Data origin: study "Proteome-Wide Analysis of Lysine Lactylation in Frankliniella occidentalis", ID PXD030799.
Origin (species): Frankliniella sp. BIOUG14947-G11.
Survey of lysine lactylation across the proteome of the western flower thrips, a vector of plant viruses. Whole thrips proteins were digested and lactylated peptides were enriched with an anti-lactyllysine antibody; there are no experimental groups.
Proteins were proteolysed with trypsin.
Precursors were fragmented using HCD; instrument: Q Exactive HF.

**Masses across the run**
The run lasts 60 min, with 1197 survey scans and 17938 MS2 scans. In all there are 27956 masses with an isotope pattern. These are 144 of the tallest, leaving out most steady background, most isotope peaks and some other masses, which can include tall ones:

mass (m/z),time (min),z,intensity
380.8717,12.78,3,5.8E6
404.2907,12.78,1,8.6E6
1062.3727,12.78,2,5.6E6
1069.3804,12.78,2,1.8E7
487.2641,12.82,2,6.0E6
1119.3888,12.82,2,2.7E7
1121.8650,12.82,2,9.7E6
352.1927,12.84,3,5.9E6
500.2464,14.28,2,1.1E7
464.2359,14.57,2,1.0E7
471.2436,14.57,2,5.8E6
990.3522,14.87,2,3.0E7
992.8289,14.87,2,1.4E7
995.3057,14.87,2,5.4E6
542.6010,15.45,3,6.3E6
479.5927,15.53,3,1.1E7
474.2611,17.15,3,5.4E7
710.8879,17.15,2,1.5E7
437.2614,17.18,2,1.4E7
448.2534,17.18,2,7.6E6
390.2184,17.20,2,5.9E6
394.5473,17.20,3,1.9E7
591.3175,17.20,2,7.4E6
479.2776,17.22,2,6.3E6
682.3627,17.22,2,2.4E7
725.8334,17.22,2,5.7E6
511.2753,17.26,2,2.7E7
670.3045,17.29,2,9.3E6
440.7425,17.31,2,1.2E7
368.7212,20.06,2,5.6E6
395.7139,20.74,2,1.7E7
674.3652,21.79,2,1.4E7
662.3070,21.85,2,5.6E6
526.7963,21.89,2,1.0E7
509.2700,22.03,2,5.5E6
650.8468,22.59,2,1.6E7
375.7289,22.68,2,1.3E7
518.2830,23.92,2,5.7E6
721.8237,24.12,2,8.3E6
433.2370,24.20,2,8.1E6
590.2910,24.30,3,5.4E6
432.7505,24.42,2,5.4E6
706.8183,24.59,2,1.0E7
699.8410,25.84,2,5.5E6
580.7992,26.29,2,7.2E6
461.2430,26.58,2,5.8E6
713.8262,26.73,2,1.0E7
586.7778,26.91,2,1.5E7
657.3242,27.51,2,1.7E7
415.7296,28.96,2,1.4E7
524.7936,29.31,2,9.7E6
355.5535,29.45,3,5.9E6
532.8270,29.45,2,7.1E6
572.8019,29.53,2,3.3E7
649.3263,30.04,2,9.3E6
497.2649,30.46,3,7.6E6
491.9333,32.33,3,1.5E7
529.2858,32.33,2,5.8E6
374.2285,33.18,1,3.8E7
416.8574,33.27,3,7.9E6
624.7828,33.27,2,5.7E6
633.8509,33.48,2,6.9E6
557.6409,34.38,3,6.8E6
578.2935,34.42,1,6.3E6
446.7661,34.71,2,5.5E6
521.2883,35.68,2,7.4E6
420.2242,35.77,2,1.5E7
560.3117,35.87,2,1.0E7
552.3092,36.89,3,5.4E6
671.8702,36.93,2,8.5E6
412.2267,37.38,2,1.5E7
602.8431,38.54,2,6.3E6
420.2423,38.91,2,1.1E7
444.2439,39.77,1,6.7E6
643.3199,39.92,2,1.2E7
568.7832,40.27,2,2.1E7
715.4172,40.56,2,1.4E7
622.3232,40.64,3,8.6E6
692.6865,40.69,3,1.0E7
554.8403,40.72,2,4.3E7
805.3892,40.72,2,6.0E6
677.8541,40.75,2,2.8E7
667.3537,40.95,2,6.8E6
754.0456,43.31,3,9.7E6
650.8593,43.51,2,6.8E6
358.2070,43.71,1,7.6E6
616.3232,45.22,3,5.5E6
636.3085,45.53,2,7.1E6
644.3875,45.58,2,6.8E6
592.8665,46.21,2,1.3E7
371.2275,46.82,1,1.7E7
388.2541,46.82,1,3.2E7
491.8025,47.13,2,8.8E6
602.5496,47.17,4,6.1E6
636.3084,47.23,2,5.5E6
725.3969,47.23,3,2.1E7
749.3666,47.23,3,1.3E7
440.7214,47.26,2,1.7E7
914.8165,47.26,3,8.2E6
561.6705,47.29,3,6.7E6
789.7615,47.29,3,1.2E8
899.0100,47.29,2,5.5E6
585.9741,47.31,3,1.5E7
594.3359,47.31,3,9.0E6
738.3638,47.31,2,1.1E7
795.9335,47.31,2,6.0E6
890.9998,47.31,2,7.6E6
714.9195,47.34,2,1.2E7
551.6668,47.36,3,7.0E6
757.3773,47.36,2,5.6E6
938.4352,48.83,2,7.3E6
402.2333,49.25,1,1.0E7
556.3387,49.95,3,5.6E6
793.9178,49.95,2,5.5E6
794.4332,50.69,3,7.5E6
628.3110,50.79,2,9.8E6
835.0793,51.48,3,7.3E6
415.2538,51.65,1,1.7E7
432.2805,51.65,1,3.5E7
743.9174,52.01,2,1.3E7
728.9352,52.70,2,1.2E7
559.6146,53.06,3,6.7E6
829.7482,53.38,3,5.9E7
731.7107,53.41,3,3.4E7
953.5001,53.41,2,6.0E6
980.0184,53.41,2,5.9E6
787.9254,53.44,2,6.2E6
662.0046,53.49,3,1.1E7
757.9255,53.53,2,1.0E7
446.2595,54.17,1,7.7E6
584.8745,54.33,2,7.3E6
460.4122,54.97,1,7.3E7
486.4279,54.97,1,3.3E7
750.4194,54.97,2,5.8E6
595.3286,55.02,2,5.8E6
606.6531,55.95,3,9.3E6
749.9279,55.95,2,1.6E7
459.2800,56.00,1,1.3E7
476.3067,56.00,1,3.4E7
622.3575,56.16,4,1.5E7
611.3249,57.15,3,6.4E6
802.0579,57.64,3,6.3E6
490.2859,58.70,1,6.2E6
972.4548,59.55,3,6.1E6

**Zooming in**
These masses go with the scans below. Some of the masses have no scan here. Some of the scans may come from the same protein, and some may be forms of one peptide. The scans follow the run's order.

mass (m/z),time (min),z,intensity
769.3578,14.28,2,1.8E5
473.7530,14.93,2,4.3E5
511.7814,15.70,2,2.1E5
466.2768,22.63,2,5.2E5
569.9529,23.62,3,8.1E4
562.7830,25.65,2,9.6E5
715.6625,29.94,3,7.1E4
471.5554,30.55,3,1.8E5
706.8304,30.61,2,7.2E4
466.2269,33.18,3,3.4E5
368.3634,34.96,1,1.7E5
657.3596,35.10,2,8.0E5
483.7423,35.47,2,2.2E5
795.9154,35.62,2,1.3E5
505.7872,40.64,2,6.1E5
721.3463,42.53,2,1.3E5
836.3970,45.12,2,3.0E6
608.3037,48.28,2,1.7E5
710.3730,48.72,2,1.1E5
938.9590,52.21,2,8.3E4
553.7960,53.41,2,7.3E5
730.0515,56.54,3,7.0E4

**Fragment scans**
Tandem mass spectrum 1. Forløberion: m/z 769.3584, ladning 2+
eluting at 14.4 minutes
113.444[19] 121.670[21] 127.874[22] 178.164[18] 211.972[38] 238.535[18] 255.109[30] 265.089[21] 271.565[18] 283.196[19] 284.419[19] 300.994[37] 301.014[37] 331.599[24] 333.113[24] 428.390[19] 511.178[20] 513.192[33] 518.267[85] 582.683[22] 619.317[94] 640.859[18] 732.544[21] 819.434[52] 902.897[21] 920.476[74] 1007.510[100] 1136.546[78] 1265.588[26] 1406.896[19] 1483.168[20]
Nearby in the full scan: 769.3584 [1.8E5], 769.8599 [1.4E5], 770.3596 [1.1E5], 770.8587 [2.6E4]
ID: GNTEESTK(lac)TGSAGAR
ID confidence: 0.90
Source protein: Superoxide dismutase [Cu-Zn]-like (LOC113213198, A0A6J1T4V3, Frankliniella occidentalis)
Labelled peaks: 518.267 y6+ | 619.317 y7+ | 819.434 y8+ | 920.476 y9+ | 1007.510 y10+ | 1136.546 y11+ | 1265.588 y12+ | 255.109 b3-H2O+ | 513.192 b5-H2O+

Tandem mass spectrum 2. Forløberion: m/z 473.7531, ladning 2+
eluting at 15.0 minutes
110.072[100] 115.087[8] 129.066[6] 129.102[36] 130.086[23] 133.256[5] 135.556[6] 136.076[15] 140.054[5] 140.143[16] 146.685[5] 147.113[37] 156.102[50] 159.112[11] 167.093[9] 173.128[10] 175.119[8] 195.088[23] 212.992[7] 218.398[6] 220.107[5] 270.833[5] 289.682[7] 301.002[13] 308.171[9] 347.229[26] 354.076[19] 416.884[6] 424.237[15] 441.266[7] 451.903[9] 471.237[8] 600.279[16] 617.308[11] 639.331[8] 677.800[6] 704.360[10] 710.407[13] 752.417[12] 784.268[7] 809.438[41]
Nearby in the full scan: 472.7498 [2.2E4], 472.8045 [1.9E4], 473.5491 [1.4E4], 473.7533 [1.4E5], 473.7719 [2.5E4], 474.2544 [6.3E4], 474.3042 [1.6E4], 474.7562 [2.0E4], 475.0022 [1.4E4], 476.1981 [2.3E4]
ID: HGLYEK(lac)K
ID confidence: 0.90
Source protein: 40S ribosomal protein S24 (LOC113217782, A0A6J1TJB9, Frankliniella occidentalis)
Labelled peaks: 147.113 y1+ | 347.229 y2+ | 639.331 y4+ | 752.417 y5+ | 809.438 y6+ | 195.088 b2+ | 308.171 b3+ | 471.237 b4+ | 600.279 b5+ | 129.102 y1-H2O+ | 130.086 y1-NH3+ | 167.093 a2+ | 110.072 immonium H | 136.076 immonium Y

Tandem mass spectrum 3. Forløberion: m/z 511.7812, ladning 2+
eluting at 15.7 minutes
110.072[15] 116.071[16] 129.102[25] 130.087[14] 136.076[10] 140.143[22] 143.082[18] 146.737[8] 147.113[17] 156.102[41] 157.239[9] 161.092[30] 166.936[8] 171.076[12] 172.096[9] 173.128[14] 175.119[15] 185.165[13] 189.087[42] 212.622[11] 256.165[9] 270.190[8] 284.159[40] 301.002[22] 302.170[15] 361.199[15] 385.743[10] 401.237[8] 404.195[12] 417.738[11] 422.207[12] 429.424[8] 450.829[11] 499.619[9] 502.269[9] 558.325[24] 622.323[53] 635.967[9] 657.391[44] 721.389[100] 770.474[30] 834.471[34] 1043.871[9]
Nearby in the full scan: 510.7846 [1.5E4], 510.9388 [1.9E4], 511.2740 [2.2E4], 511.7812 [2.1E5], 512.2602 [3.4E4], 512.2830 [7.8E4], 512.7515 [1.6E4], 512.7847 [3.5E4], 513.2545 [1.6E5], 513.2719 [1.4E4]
ID: STIVK(lac)QM(ox)K
ID confidence: 0.90
Source protein: Guanine nucleotide-binding protein G(O) subunit alpha (LOC113215994, A0A9C6U4J1, Frankliniella occidentalis)
Labelled peaks: 147.113 y1+ | 422.207 y3+ | 622.323 y4+ | 721.389 y5+ | 361.199 y5++ | 834.471 y6+ | 417.738 y6++ | 189.087 b2+ | 302.170 b3+ | 401.237 b4+ | 129.102 y1-H2O+ | 130.087 y1-NH3+ | 404.195 y3-H2O+ | 558.325 y4-CH4SO+ | 657.391 y5-CH4SO+ | 770.474 y6-CH4SO+ | 385.743 y6-CH4SO++ | 171.076 b2-H2O+ | 284.159 b3-H2O+ | 161.092 a2+

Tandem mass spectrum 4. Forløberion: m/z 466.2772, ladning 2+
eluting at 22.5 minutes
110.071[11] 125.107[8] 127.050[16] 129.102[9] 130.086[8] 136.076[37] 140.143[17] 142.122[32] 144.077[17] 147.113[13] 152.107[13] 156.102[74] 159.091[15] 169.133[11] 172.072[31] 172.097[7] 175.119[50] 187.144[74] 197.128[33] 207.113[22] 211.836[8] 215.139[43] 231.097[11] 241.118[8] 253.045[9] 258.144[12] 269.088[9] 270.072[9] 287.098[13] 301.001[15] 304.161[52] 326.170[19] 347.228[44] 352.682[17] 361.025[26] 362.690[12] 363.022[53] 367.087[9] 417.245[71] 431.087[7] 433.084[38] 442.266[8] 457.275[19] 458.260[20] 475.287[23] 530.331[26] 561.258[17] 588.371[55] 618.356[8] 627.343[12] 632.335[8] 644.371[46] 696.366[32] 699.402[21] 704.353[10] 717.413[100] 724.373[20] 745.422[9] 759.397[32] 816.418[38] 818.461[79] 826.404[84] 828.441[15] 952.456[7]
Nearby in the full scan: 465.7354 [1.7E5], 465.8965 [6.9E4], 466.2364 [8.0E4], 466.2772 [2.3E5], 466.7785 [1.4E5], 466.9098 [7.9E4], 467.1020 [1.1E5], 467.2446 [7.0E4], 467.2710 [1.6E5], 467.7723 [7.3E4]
ID: LTELQK(lac)K
ID confidence: 0.90
Source protein: Sterol carrier protein 2 (LOC113212065, A0A6J1T051, Frankliniella occidentalis)
Labelled peaks: 147.113 y1+ | 347.228 y2+ | 475.287 y3+ | 588.371 y4+ | 717.413 y5+ | 818.461 y6+ | 215.139 b2+ | 129.102 y1-H2O+ | 130.086 y1-NH3+ | 458.260 y3-NH3+ | 699.402 y5-H2O+ | 197.128 b2-H2O+ | 326.170 b3-H2O+ | 187.144 a2+ | 457.275 precursor-H2O++ | 442.266 int. LQK(lac)

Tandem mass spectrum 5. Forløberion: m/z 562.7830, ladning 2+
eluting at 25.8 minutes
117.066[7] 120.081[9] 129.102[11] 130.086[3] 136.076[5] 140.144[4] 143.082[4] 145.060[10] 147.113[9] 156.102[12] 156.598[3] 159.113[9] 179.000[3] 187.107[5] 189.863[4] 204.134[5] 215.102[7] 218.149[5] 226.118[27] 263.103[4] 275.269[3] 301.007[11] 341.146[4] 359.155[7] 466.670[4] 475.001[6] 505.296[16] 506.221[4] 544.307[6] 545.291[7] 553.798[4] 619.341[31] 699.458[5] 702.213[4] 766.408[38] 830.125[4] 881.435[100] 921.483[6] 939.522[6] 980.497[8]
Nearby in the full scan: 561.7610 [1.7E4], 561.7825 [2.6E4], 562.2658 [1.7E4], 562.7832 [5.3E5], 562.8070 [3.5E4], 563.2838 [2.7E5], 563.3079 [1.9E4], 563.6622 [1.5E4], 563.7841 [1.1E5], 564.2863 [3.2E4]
ID: GSVDFNSK(lac)AK
ID confidence: 0.90
Source protein: Sterol carrier protein 2 (LOC113212065, A0A6J1T051, Frankliniella occidentalis)
Labelled peaks: 147.113 y1+ | 218.149 y2+ | 505.296 y4+ | 619.341 y5+ | 766.408 y6+ | 881.435 y7+ | 980.497 y8+ | 145.060 b2+ | 359.155 b4+ | 506.221 b5+ | 129.102 y1-H2O+ | 130.086 y1-NH3+ | 226.118 b3-H2O+ | 341.146 b4-H2O+ | 117.066 a2+ | 159.113 int. SV-CO | 187.107 int. SV | 215.102 int. VD | 263.103 int. DF | 120.081 immonium F

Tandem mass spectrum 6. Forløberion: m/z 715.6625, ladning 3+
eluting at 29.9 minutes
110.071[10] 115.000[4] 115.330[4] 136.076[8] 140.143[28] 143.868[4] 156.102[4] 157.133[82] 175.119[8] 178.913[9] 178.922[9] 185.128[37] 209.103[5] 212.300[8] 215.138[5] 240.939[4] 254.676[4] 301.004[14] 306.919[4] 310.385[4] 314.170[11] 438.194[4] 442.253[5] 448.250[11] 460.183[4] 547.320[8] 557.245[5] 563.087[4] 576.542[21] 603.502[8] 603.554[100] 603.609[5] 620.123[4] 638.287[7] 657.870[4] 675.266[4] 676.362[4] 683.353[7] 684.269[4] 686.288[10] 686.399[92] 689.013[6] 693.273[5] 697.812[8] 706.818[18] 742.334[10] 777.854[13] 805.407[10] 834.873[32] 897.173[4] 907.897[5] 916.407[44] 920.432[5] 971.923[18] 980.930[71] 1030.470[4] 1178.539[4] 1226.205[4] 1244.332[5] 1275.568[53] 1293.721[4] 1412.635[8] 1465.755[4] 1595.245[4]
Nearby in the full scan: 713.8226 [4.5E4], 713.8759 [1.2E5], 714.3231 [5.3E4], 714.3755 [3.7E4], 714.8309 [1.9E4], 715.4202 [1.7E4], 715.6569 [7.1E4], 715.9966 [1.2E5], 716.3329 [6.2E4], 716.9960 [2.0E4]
ID: ALEYNAAHPEEDEEATK(lac)R
ID confidence: 0.35
Source protein: Larval cuticle protein 65Ag1-like (LOC113204966, A0A6J1SA63, Frankliniella occidentalis), if the peptide is right
Labelled peaks: 175.119 y1+ | 547.320 y4+ | 676.362 y5+ | 805.407 y6+ | 920.432 y7+ | 1275.568 y10+ | 638.287 y10++ | 1412.635 y11+ | 706.818 y11++ | 742.334 y12++ | 777.854 y13++ | 834.873 y14++ | 916.407 y15++ | 980.930 y16++ | 185.128 b2+ | 314.170 b3+ | 697.812 y11-H2O++ | 907.897 y15-NH3++ | 971.923 y16-H2O++ | 157.133 a2+ | 209.103 int. AH | 110.071 immonium H | 136.076 immonium Y

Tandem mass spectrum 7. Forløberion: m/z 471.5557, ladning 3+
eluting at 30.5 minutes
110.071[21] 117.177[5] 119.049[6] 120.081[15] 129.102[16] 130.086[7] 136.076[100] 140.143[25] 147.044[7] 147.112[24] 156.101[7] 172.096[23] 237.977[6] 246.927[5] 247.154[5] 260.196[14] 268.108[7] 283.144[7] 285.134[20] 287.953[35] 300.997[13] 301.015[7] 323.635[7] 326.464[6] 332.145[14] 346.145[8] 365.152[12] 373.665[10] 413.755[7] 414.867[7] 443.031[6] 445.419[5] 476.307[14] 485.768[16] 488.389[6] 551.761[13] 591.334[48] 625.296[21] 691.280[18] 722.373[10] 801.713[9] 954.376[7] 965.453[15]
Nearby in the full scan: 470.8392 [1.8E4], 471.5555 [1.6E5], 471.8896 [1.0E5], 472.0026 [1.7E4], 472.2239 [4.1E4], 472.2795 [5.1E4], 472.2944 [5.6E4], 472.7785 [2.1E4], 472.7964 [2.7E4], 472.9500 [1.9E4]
ID: YFHNEM(ox)DK(lac)LK
ID confidence: 0.90
Source protein: Inosine-5'-monophosphate dehydrogenase (LOC113214682, A0A6J1TGG2, Frankliniella occidentalis)
Labelled peaks: 147.112 y1+ | 260.196 y2+ | 722.373 y5+ | 965.453 y7+ | 551.761 y8++ | 625.296 y9++ | 691.280 b5+ | 346.145 b5++ | 129.102 y1-H2O+ | 130.086 y1-NH3+ | 283.144 a2+ | 285.134 int. FH | 110.071 immonium H | 120.081 immonium F | 136.076 immonium Y

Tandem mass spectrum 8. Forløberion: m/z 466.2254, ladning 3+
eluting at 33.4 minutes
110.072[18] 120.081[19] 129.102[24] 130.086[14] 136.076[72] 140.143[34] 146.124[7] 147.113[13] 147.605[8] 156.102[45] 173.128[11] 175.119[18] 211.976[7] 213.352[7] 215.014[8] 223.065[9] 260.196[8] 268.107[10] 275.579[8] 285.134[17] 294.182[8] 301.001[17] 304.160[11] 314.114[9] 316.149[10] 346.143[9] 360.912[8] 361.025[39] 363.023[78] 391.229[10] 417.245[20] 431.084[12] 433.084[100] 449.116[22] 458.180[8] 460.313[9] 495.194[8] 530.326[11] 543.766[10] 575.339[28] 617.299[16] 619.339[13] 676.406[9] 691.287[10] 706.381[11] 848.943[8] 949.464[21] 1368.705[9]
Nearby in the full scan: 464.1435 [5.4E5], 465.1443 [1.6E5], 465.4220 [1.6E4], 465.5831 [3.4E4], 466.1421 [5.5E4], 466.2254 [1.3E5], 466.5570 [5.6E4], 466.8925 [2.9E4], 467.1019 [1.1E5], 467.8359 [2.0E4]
Compared with scan 7, the neutral mass is about 15.99 Da lighter. Shared peaks include that scan's b5+, b5++, y1+ and y2+. Shifted by that mass, divided by the ion's charge: scan 7's y5+ to 706.381, y7+ to 949.464, y8++ to 543.766, y9++ to 617.299.
ID: YFHNEMDK(lac)LK
ID confidence: 0.90
Source protein: Inosine-5'-monophosphate dehydrogenase (LOC113214682, A0A6J1TGG2, Frankliniella occidentalis)
Labelled peaks: 147.113 y1+ | 260.196 y2+ | 460.313 y3+ | 575.339 y4+ | 706.381 y5+ | 949.464 y7+ | 543.766 y8++ | 617.299 y9++ | 691.287 b5+ | 346.143 b5++ | 129.102 y1-H2O+ | 130.086 y1-NH3+ | 110.072 immonium H | 120.081 immonium F | 136.076 immonium Y

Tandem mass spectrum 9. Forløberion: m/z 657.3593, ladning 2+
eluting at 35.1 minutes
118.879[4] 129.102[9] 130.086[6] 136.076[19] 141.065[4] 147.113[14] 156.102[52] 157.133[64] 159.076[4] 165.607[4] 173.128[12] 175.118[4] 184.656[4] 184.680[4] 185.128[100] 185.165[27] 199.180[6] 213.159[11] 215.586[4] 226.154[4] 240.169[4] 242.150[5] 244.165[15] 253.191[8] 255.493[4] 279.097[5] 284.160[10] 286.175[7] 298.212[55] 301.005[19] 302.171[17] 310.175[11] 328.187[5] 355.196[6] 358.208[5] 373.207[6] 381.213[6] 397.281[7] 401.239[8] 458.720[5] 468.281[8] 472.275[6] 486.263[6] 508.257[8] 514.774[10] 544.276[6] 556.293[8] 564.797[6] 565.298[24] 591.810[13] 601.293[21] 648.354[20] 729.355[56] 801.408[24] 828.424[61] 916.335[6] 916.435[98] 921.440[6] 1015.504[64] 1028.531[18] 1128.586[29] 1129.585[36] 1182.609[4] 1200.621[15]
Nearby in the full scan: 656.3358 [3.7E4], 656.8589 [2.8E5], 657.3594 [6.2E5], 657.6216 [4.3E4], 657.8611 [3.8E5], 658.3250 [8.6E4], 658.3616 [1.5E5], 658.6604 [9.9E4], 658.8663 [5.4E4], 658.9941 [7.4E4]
ID: IATK(lac)VANYAYK
ID confidence: 0.90
Source protein: Malic enzyme (LOC113211055, A0A6J1SUW9, Frankliniella occidentalis)
Labelled peaks: 147.113 y1+ | 310.175 y2+ | 381.213 y3+ | 544.276 y4+ | 729.355 y6+ | 828.424 y7+ | 1028.531 y8+ | 514.774 y8++ | 1129.585 y9+ | 565.298 y9++ | 1200.621 y10+ | 185.128 b2+ | 286.175 b3+ | 129.102 y1-H2O+ | 130.086 y1-NH3+ | 556.293 y9-H2O++ | 1182.609 y10-H2O+ | 591.810 y10-H2O++ | 468.281 b4-H2O+ | 157.133 a2+ | 648.354 precursor-H2O++ | 284.160 int. TK(lac)-H2O | 302.171 int. TK(lac) | 355.196 int. ATK(lac)-H2O | 373.207 int. ATK(lac) | 401.239 int. TK(lac)V | 472.275 int. ATK(lac)V | 136.076 immonium Y

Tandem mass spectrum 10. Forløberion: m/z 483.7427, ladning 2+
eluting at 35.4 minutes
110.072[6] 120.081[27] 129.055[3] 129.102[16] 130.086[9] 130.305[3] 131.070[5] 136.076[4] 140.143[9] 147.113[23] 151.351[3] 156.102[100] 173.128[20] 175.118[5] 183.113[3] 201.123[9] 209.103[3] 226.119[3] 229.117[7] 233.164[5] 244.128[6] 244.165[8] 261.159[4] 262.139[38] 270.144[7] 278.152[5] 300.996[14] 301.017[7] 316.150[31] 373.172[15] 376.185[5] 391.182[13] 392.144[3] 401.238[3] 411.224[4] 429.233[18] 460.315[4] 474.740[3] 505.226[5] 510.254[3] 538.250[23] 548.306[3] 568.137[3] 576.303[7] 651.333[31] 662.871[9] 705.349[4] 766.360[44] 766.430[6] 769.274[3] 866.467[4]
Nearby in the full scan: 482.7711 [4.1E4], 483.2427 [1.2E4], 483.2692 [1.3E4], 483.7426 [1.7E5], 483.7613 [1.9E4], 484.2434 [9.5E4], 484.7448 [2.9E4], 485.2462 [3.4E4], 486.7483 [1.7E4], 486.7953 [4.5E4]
ID: K(lac)DLFEDK
ID confidence: 0.90
Source protein: Guanine nucleotide-binding protein G(O) subunit alpha (LOC113215994, A0A9C6U4J1, Frankliniella occidentalis)
Labelled peaks: 147.113 y1+ | 262.139 y2+ | 391.182 y3+ | 538.250 y4+ | 651.333 y5+ | 766.360 y6+ | 316.150 b2+ | 429.233 b3+ | 576.303 b4+ | 705.349 b5+ | 129.102 y1-H2O+ | 130.086 y1-NH3+ | 244.128 y2-H2O+ | 373.172 y3-H2O+ | 411.224 b3-H2O+ | 173.128 a1+ | 401.238 a3+ | 548.306 a4+ | 474.740 precursor-H2O++ | 201.123 int. DL-CO | 229.117 int. DL | 233.164 int. LF-CO | 261.159 int. LF | 376.185 int. DLF | 392.144 int. FED | 505.226 int. DLFE | 120.081 immonium F

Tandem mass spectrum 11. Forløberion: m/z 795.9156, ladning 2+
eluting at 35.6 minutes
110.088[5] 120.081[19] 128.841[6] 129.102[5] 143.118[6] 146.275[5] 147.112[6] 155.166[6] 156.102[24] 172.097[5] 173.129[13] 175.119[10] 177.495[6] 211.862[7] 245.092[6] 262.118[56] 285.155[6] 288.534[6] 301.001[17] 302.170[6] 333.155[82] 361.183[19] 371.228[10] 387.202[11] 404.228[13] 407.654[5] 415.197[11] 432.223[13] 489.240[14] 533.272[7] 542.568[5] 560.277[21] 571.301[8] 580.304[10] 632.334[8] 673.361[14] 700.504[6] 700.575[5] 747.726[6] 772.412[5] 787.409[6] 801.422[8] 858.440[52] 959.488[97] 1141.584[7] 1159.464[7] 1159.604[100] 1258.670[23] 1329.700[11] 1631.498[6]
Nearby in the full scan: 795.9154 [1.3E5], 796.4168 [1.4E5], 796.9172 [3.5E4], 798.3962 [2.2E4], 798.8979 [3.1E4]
ID: FNAVK(lac)TGQLAQGER
ID confidence: 0.90
Source protein: MARVEL domain-containing protein 1 (LOC113209292, A0A6J1ST72, Frankliniella occidentalis)
Labelled peaks: 175.119 y1+ | 361.183 y3+ | 489.240 y4+ | 560.277 y5+ | 673.361 y6+ | 801.422 y7+ | 858.440 y8+ | 959.488 y9+ | 1159.604 y10+ | 580.304 y10++ | 1258.670 y11+ | 1329.700 y12+ | 262.118 b2+ | 333.155 b3+ | 432.223 b4+ | 632.334 b5+ | 1141.584 y10-H2O+ | 571.301 y10-H2O++ | 245.092 b2-NH3+ | 415.197 b4-NH3+ | 404.228 a4+ | 285.155 int. NAV | 302.170 int. K(lac)T | 371.228 int. AVK(lac) | 120.081 immonium F

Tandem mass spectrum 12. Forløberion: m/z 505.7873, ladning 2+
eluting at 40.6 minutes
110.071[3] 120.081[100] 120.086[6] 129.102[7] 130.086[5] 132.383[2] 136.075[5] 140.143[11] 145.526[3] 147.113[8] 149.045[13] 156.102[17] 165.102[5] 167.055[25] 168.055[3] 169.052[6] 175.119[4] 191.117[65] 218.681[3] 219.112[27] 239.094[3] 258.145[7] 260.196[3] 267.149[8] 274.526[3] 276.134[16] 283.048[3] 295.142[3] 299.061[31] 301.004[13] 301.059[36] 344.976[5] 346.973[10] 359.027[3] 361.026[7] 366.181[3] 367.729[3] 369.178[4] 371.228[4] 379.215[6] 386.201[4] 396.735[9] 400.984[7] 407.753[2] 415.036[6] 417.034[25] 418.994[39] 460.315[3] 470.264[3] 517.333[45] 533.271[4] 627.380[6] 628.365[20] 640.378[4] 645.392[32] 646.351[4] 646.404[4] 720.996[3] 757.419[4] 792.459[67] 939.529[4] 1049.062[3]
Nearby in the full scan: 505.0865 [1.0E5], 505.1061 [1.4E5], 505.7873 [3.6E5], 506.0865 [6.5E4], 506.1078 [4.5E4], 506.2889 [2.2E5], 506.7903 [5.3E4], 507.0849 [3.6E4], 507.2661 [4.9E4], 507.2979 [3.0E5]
ID: AFFQGK(lac)IK
ID confidence: 0.90
Source protein: Sterol carrier protein 2 (LOC113212065, A0A6J1T051, Frankliniella occidentalis)
Labelled peaks: 147.113 y1+ | 260.196 y2+ | 460.315 y3+ | 517.333 y4+ | 645.392 y5+ | 792.459 y6+ | 396.735 y6++ | 939.529 y7+ | 470.264 y7++ | 219.112 b2+ | 366.181 b3+ | 129.102 y1-H2O+ | 130.086 y1-NH3+ | 628.365 y5-NH3+ | 191.117 a2+ | 258.145 int. GK(lac) | 267.149 int. FF-CO | 276.134 int. FQ | 295.142 int. FF | 371.228 int. GK(lac)I | 386.201 int. QGK(lac) | 533.271 int. FQGK(lac) | 120.081 immonium F

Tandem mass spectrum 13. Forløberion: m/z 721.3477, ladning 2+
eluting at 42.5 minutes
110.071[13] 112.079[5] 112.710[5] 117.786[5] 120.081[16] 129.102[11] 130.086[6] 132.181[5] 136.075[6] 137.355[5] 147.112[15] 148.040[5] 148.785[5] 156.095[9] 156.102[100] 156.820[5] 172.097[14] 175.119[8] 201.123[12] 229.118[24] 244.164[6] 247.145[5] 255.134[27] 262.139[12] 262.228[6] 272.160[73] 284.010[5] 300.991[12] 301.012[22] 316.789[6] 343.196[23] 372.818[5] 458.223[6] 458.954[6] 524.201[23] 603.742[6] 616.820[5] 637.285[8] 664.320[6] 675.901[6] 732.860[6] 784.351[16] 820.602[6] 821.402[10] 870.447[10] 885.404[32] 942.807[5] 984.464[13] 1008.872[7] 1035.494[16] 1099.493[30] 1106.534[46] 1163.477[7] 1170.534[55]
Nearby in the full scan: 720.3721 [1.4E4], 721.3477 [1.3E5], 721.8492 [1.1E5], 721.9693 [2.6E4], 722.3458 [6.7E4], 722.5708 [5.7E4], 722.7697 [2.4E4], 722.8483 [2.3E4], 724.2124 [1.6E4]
ID: AK(lac)ADVTFIM(ox)DDK
ID confidence: 0.90
Source protein: Sterol carrier protein 2 (LOC113212065, A0A6J1T051, Frankliniella occidentalis)
Labelled peaks: 147.112 y1+ | 262.139 y2+ | 524.201 y4+ | 637.285 y5+ | 784.351 y6+ | 885.404 y7+ | 984.464 y8+ | 1099.493 y9+ | 1170.534 y10+ | 272.160 b2+ | 343.196 b3+ | 458.223 b4+ | 129.102 y1-H2O+ | 130.086 y1-NH3+ | 821.402 y7-CH4SO+ | 1035.494 y9-CH4SO+ | 1106.534 y10-CH4SO+ | 255.134 b2-NH3+ | 244.164 a2+ | 201.123 int. VT | 120.081 immonium F

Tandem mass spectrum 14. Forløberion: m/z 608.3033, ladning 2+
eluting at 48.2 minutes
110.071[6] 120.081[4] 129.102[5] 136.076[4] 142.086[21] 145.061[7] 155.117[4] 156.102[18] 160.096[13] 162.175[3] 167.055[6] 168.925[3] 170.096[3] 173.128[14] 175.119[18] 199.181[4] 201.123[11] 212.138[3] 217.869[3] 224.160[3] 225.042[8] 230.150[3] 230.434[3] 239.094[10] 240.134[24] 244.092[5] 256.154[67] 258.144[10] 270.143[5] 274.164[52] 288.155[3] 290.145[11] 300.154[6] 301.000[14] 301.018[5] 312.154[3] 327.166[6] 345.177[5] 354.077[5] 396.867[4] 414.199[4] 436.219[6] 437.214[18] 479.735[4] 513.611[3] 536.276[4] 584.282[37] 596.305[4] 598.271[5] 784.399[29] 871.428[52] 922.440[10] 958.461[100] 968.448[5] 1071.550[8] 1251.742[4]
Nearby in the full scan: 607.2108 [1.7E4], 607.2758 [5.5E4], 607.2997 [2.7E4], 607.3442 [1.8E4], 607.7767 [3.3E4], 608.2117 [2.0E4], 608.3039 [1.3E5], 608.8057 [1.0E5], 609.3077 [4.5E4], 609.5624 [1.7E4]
ID: GSLSSK(lac)FFDR
ID confidence: 0.90
Source protein: Sterol carrier protein 2 (LOC113212065, A0A6J1T051, Frankliniella occidentalis)
Labelled peaks: 175.119 y1+ | 290.145 y2+ | 437.214 y3+ | 584.282 y4+ | 784.399 y5+ | 871.428 y6+ | 436.219 y6++ | 958.461 y7+ | 479.735 y7++ | 1071.550 y8+ | 536.276 y8++ | 145.061 b2+ | 258.144 b3+ | 345.177 b4+ | 240.134 b3-H2O+ | 327.166 b4-H2O+ | 414.199 b5-H2O+ | 230.150 a3+ | 173.128 int. SL-CO | 201.123 int. SL | 270.143 int. SK(lac)-H2O | 288.155 int. SK(lac) | 120.081 immonium F

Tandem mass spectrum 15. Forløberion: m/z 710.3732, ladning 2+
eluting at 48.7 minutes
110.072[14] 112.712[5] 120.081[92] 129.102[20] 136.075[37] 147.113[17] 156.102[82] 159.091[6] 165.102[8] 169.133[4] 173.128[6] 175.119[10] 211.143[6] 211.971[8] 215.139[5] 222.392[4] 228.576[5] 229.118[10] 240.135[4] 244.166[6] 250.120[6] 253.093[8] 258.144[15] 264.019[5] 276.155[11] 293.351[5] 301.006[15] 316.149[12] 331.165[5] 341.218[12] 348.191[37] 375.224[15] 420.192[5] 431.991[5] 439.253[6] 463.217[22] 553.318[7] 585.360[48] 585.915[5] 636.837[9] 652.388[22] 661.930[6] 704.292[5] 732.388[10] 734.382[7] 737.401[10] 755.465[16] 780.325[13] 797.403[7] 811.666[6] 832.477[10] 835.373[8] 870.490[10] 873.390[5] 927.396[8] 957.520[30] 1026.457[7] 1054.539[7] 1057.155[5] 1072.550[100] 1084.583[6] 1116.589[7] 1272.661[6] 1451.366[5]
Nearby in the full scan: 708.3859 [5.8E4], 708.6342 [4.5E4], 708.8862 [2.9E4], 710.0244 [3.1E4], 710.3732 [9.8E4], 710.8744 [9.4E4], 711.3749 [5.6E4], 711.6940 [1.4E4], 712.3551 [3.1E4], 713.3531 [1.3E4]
ID: FK(lac)DSDGLPLVEK
ID confidence: 0.90
Source protein: 6-phosphogluconate dehydrogenase, decarboxylating (LOC113218219, A0A6J1TRY3, Frankliniella occidentalis)
Labelled peaks: 147.113 y1+ | 276.155 y2+ | 375.224 y3+ | 585.360 y5+ | 755.465 y7+ | 870.490 y8+ | 957.520 y9+ | 1072.550 y10+ | 1272.661 y11+ | 636.837 y11++ | 348.191 b2+ | 463.217 b3+ | 835.373 b7+ | 129.102 y1-H2O+ | 258.144 y2-H2O+ | 1054.539 y10-H2O+ | 331.165 b2-NH3+ | 704.292 b6-H2O+ | 211.143 int. LP | 229.118 int. VE | 316.149 int. K(lac)D | 439.253 int. PLVE | 120.081 immonium F

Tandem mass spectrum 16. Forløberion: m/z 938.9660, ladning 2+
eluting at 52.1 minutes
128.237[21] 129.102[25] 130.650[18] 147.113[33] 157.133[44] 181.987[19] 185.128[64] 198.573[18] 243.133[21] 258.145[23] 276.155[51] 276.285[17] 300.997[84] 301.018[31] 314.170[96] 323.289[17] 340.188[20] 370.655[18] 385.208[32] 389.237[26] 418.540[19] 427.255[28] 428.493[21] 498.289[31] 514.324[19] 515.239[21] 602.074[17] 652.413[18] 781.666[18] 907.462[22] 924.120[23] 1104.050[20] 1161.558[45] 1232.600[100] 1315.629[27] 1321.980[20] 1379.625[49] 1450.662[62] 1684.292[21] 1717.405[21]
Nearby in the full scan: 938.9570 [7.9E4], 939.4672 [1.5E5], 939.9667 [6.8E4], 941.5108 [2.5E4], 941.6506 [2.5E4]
ID: ALELAM(ox)ADDK(lac)DNLIEK
ID confidence: 0.90
Source protein: Sterol carrier protein 2 (LOC113212065, A0A6J1T051, Frankliniella occidentalis)
Labelled peaks: 147.113 y1+ | 276.155 y2+ | 389.237 y3+ | 1161.558 y9+ | 1232.600 y10+ | 1379.625 y11+ | 1450.662 y12+ | 185.128 b2+ | 314.170 b3+ | 427.255 b4+ | 498.289 b5+ | 129.102 y1-H2O+ | 258.145 y2-H2O+ | 1315.629 y11-CH4SO+ | 157.133 a2+ | 243.133 int. LE

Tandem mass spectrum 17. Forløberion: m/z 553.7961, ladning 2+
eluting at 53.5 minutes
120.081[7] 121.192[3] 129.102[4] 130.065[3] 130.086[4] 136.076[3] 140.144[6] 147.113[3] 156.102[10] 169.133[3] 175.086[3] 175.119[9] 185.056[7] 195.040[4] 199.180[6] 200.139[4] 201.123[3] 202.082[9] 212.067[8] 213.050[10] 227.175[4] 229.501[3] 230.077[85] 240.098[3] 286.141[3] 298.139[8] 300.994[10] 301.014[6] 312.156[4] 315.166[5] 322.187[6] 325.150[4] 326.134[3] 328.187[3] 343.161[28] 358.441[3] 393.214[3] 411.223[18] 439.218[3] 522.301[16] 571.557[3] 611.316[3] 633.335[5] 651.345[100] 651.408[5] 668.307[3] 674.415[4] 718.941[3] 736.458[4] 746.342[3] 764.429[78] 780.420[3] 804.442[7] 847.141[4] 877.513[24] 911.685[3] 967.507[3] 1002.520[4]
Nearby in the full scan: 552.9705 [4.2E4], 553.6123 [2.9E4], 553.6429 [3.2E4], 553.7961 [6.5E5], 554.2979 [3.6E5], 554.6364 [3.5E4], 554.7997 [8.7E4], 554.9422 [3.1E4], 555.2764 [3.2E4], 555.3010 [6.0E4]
ID: DNLIEK(lac)FR
ID confidence: 0.90
Source protein: Sterol carrier protein 2 (LOC113212065, A0A6J1T051, Frankliniella occidentalis)
Labelled peaks: 175.119 y1+ | 322.187 y2+ | 522.301 y3+ | 651.345 y4+ | 764.429 y5+ | 877.513 y6+ | 230.077 b2+ | 343.161 b3+ | 633.335 y4-H2O+ | 212.067 b2-H2O+ | 213.050 b2-NH3+ | 325.150 b3-H2O+ | 326.134 b3-NH3+ | 439.218 b4-NH3+ | 202.082 a2+ | 315.166 a3+ | 199.180 int. LI-CO | 227.175 int. LI | 120.081 immonium F

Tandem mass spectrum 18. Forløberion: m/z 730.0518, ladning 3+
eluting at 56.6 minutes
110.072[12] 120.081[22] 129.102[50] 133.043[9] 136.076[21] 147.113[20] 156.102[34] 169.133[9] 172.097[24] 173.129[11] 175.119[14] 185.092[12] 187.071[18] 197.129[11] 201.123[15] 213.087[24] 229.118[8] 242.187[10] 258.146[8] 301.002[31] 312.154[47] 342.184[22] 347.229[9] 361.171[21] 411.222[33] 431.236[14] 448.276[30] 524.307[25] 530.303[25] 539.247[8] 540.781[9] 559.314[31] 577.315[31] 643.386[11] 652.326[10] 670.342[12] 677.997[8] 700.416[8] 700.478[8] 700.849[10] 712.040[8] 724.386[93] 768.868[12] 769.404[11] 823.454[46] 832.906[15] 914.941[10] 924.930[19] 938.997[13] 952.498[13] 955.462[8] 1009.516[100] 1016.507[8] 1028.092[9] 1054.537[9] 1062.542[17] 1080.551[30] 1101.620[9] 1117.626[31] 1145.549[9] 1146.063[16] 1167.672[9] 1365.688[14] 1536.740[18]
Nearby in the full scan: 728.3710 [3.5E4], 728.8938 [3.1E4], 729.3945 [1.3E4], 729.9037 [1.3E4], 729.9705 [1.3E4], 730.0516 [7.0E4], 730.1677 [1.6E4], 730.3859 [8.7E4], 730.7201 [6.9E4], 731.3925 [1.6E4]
ID: DPVVLKPDDTVGEVFETK(lac)K
ID confidence: 0.90
Source protein: Inosine-5'-monophosphate dehydrogenase (LOC113214682, A0A6J1TGG2, Frankliniella occidentalis)
Labelled peaks: 147.113 y1+ | 347.229 y2+ | 448.276 y3+ | 577.315 y4+ | 724.386 y5+ | 823.454 y6+ | 952.498 y7+ | 1009.516 y8+ | 1536.740 y13+ | 768.868 y13++ | 938.997 y16++ | 213.087 b2+ | 312.154 b3+ | 411.222 b4+ | 524.307 b5+ | 1080.551 b10+ | 540.781 b10++ | 1365.688 b13+ | 129.102 y1-H2O+ | 1062.542 b10-H2O+ | 185.092 a2+ | 169.133 int. PV-CO | 173.129 int. TV-CO | 187.071 int. GE | 197.129 int. PV | 201.123 int. TV | 229.118 int. EV | 242.187 int. LK | 258.146 int. TVG | 120.081 immonium F

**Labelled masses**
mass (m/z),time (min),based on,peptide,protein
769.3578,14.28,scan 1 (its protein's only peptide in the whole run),GNTEESTK(lac)TGSAGAR,Superoxide dismutase [Cu-Zn]-like (A0A6J1T4V3) (rests on one peptide)
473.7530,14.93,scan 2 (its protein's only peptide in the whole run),HGLYEK(lac)K,40S ribosomal protein S24 (A0A6J1TJB9) (rests on one peptide)
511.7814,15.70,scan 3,STIVK(lac)QM(ox)K,Guanine nucleotide-binding protein G(O) subunit alpha (A0A9C6U4J1)
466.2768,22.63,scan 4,LTELQK(lac)K,Sterol carrier protein 2 (A0A6J1T051)
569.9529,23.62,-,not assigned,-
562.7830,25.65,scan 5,GSVDFNSK(lac)AK,Sterol carrier protein 2 (A0A6J1T051)
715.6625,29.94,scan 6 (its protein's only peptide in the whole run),ALEYNAAHPEEDEEATK(lac)R (only a guess),"Larval cuticle protein 65Ag1-like (A0A6J1SA63), if the peptide is right (rests on one peptide)"
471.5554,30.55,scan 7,YFHNEM(ox)DK(lac)LK,Inosine-5'-monophosphate dehydrogenase (A0A6J1TGG2)
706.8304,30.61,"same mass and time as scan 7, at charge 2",YFHNEM(ox)DK(lac)LK,Inosine-5'-monophosphate dehydrogenase (A0A6J1TGG2)
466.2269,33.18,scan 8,YFHNEMDK(lac)LK,Inosine-5'-monophosphate dehydrogenase (A0A6J1TGG2)
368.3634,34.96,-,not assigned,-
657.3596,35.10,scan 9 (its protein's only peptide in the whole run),IATK(lac)VANYAYK,Malic enzyme (A0A6J1SUW9) (rests on one peptide)
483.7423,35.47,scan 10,K(lac)DLFEDK,Guanine nucleotide-binding protein G(O) subunit alpha (A0A9C6U4J1)
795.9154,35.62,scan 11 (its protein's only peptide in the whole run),FNAVK(lac)TGQLAQGER,MARVEL domain-containing protein 1 (A0A6J1ST72) (rests on one peptide)
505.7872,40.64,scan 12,AFFQGK(lac)IK,Sterol carrier protein 2 (A0A6J1T051)
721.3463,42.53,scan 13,AK(lac)ADVTFIM(ox)DDK,Sterol carrier protein 2 (A0A6J1T051)
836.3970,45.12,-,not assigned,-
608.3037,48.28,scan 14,GSLSSK(lac)FFDR,Sterol carrier protein 2 (A0A6J1T051)
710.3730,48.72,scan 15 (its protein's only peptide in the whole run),FK(lac)DSDGLPLVEK,"6-phosphogluconate dehydrogenase, decarboxylating (A0A6J1TRY3) (rests on one peptide)"
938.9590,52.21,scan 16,ALELAM(ox)ADDK(lac)DNLIEK,Sterol carrier protein 2 (A0A6J1T051)
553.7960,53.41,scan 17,DNLIEK(lac)FR,Sterol carrier protein 2 (A0A6J1T051)
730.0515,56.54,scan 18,DPVVLKPDDTVGEVFETK(lac)K,Inosine-5'-monophosphate dehydrogenase (A0A6J1TGG2)

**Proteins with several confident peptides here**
- Scans 3 and 10: 2 peptides of Guanine nucleotide-binding protein G(O) subunit alpha (LOC113215994, A0A9C6U4J1, Frankliniella occidentalis). These scans cover residues 47-54 and 272-278 of its 354 residues.
- Scans 4, 5, 12, 13, 14, 16 and 17: 7 peptides of Sterol carrier protein 2 (LOC113212065, A0A6J1T051, Frankliniella occidentalis). These scans cover residues 118-127, 428-445, 472-491, 506-513 and 524-530 of its 542 residues.
- Scans 7, 8 and 18: 2 peptides of Inosine-5'-monophosphate dehydrogenase (LOC113214682, A0A6J1TGG2, Frankliniella occidentalis). These scans cover residues 117-135 and 434-443 of its 519 residues.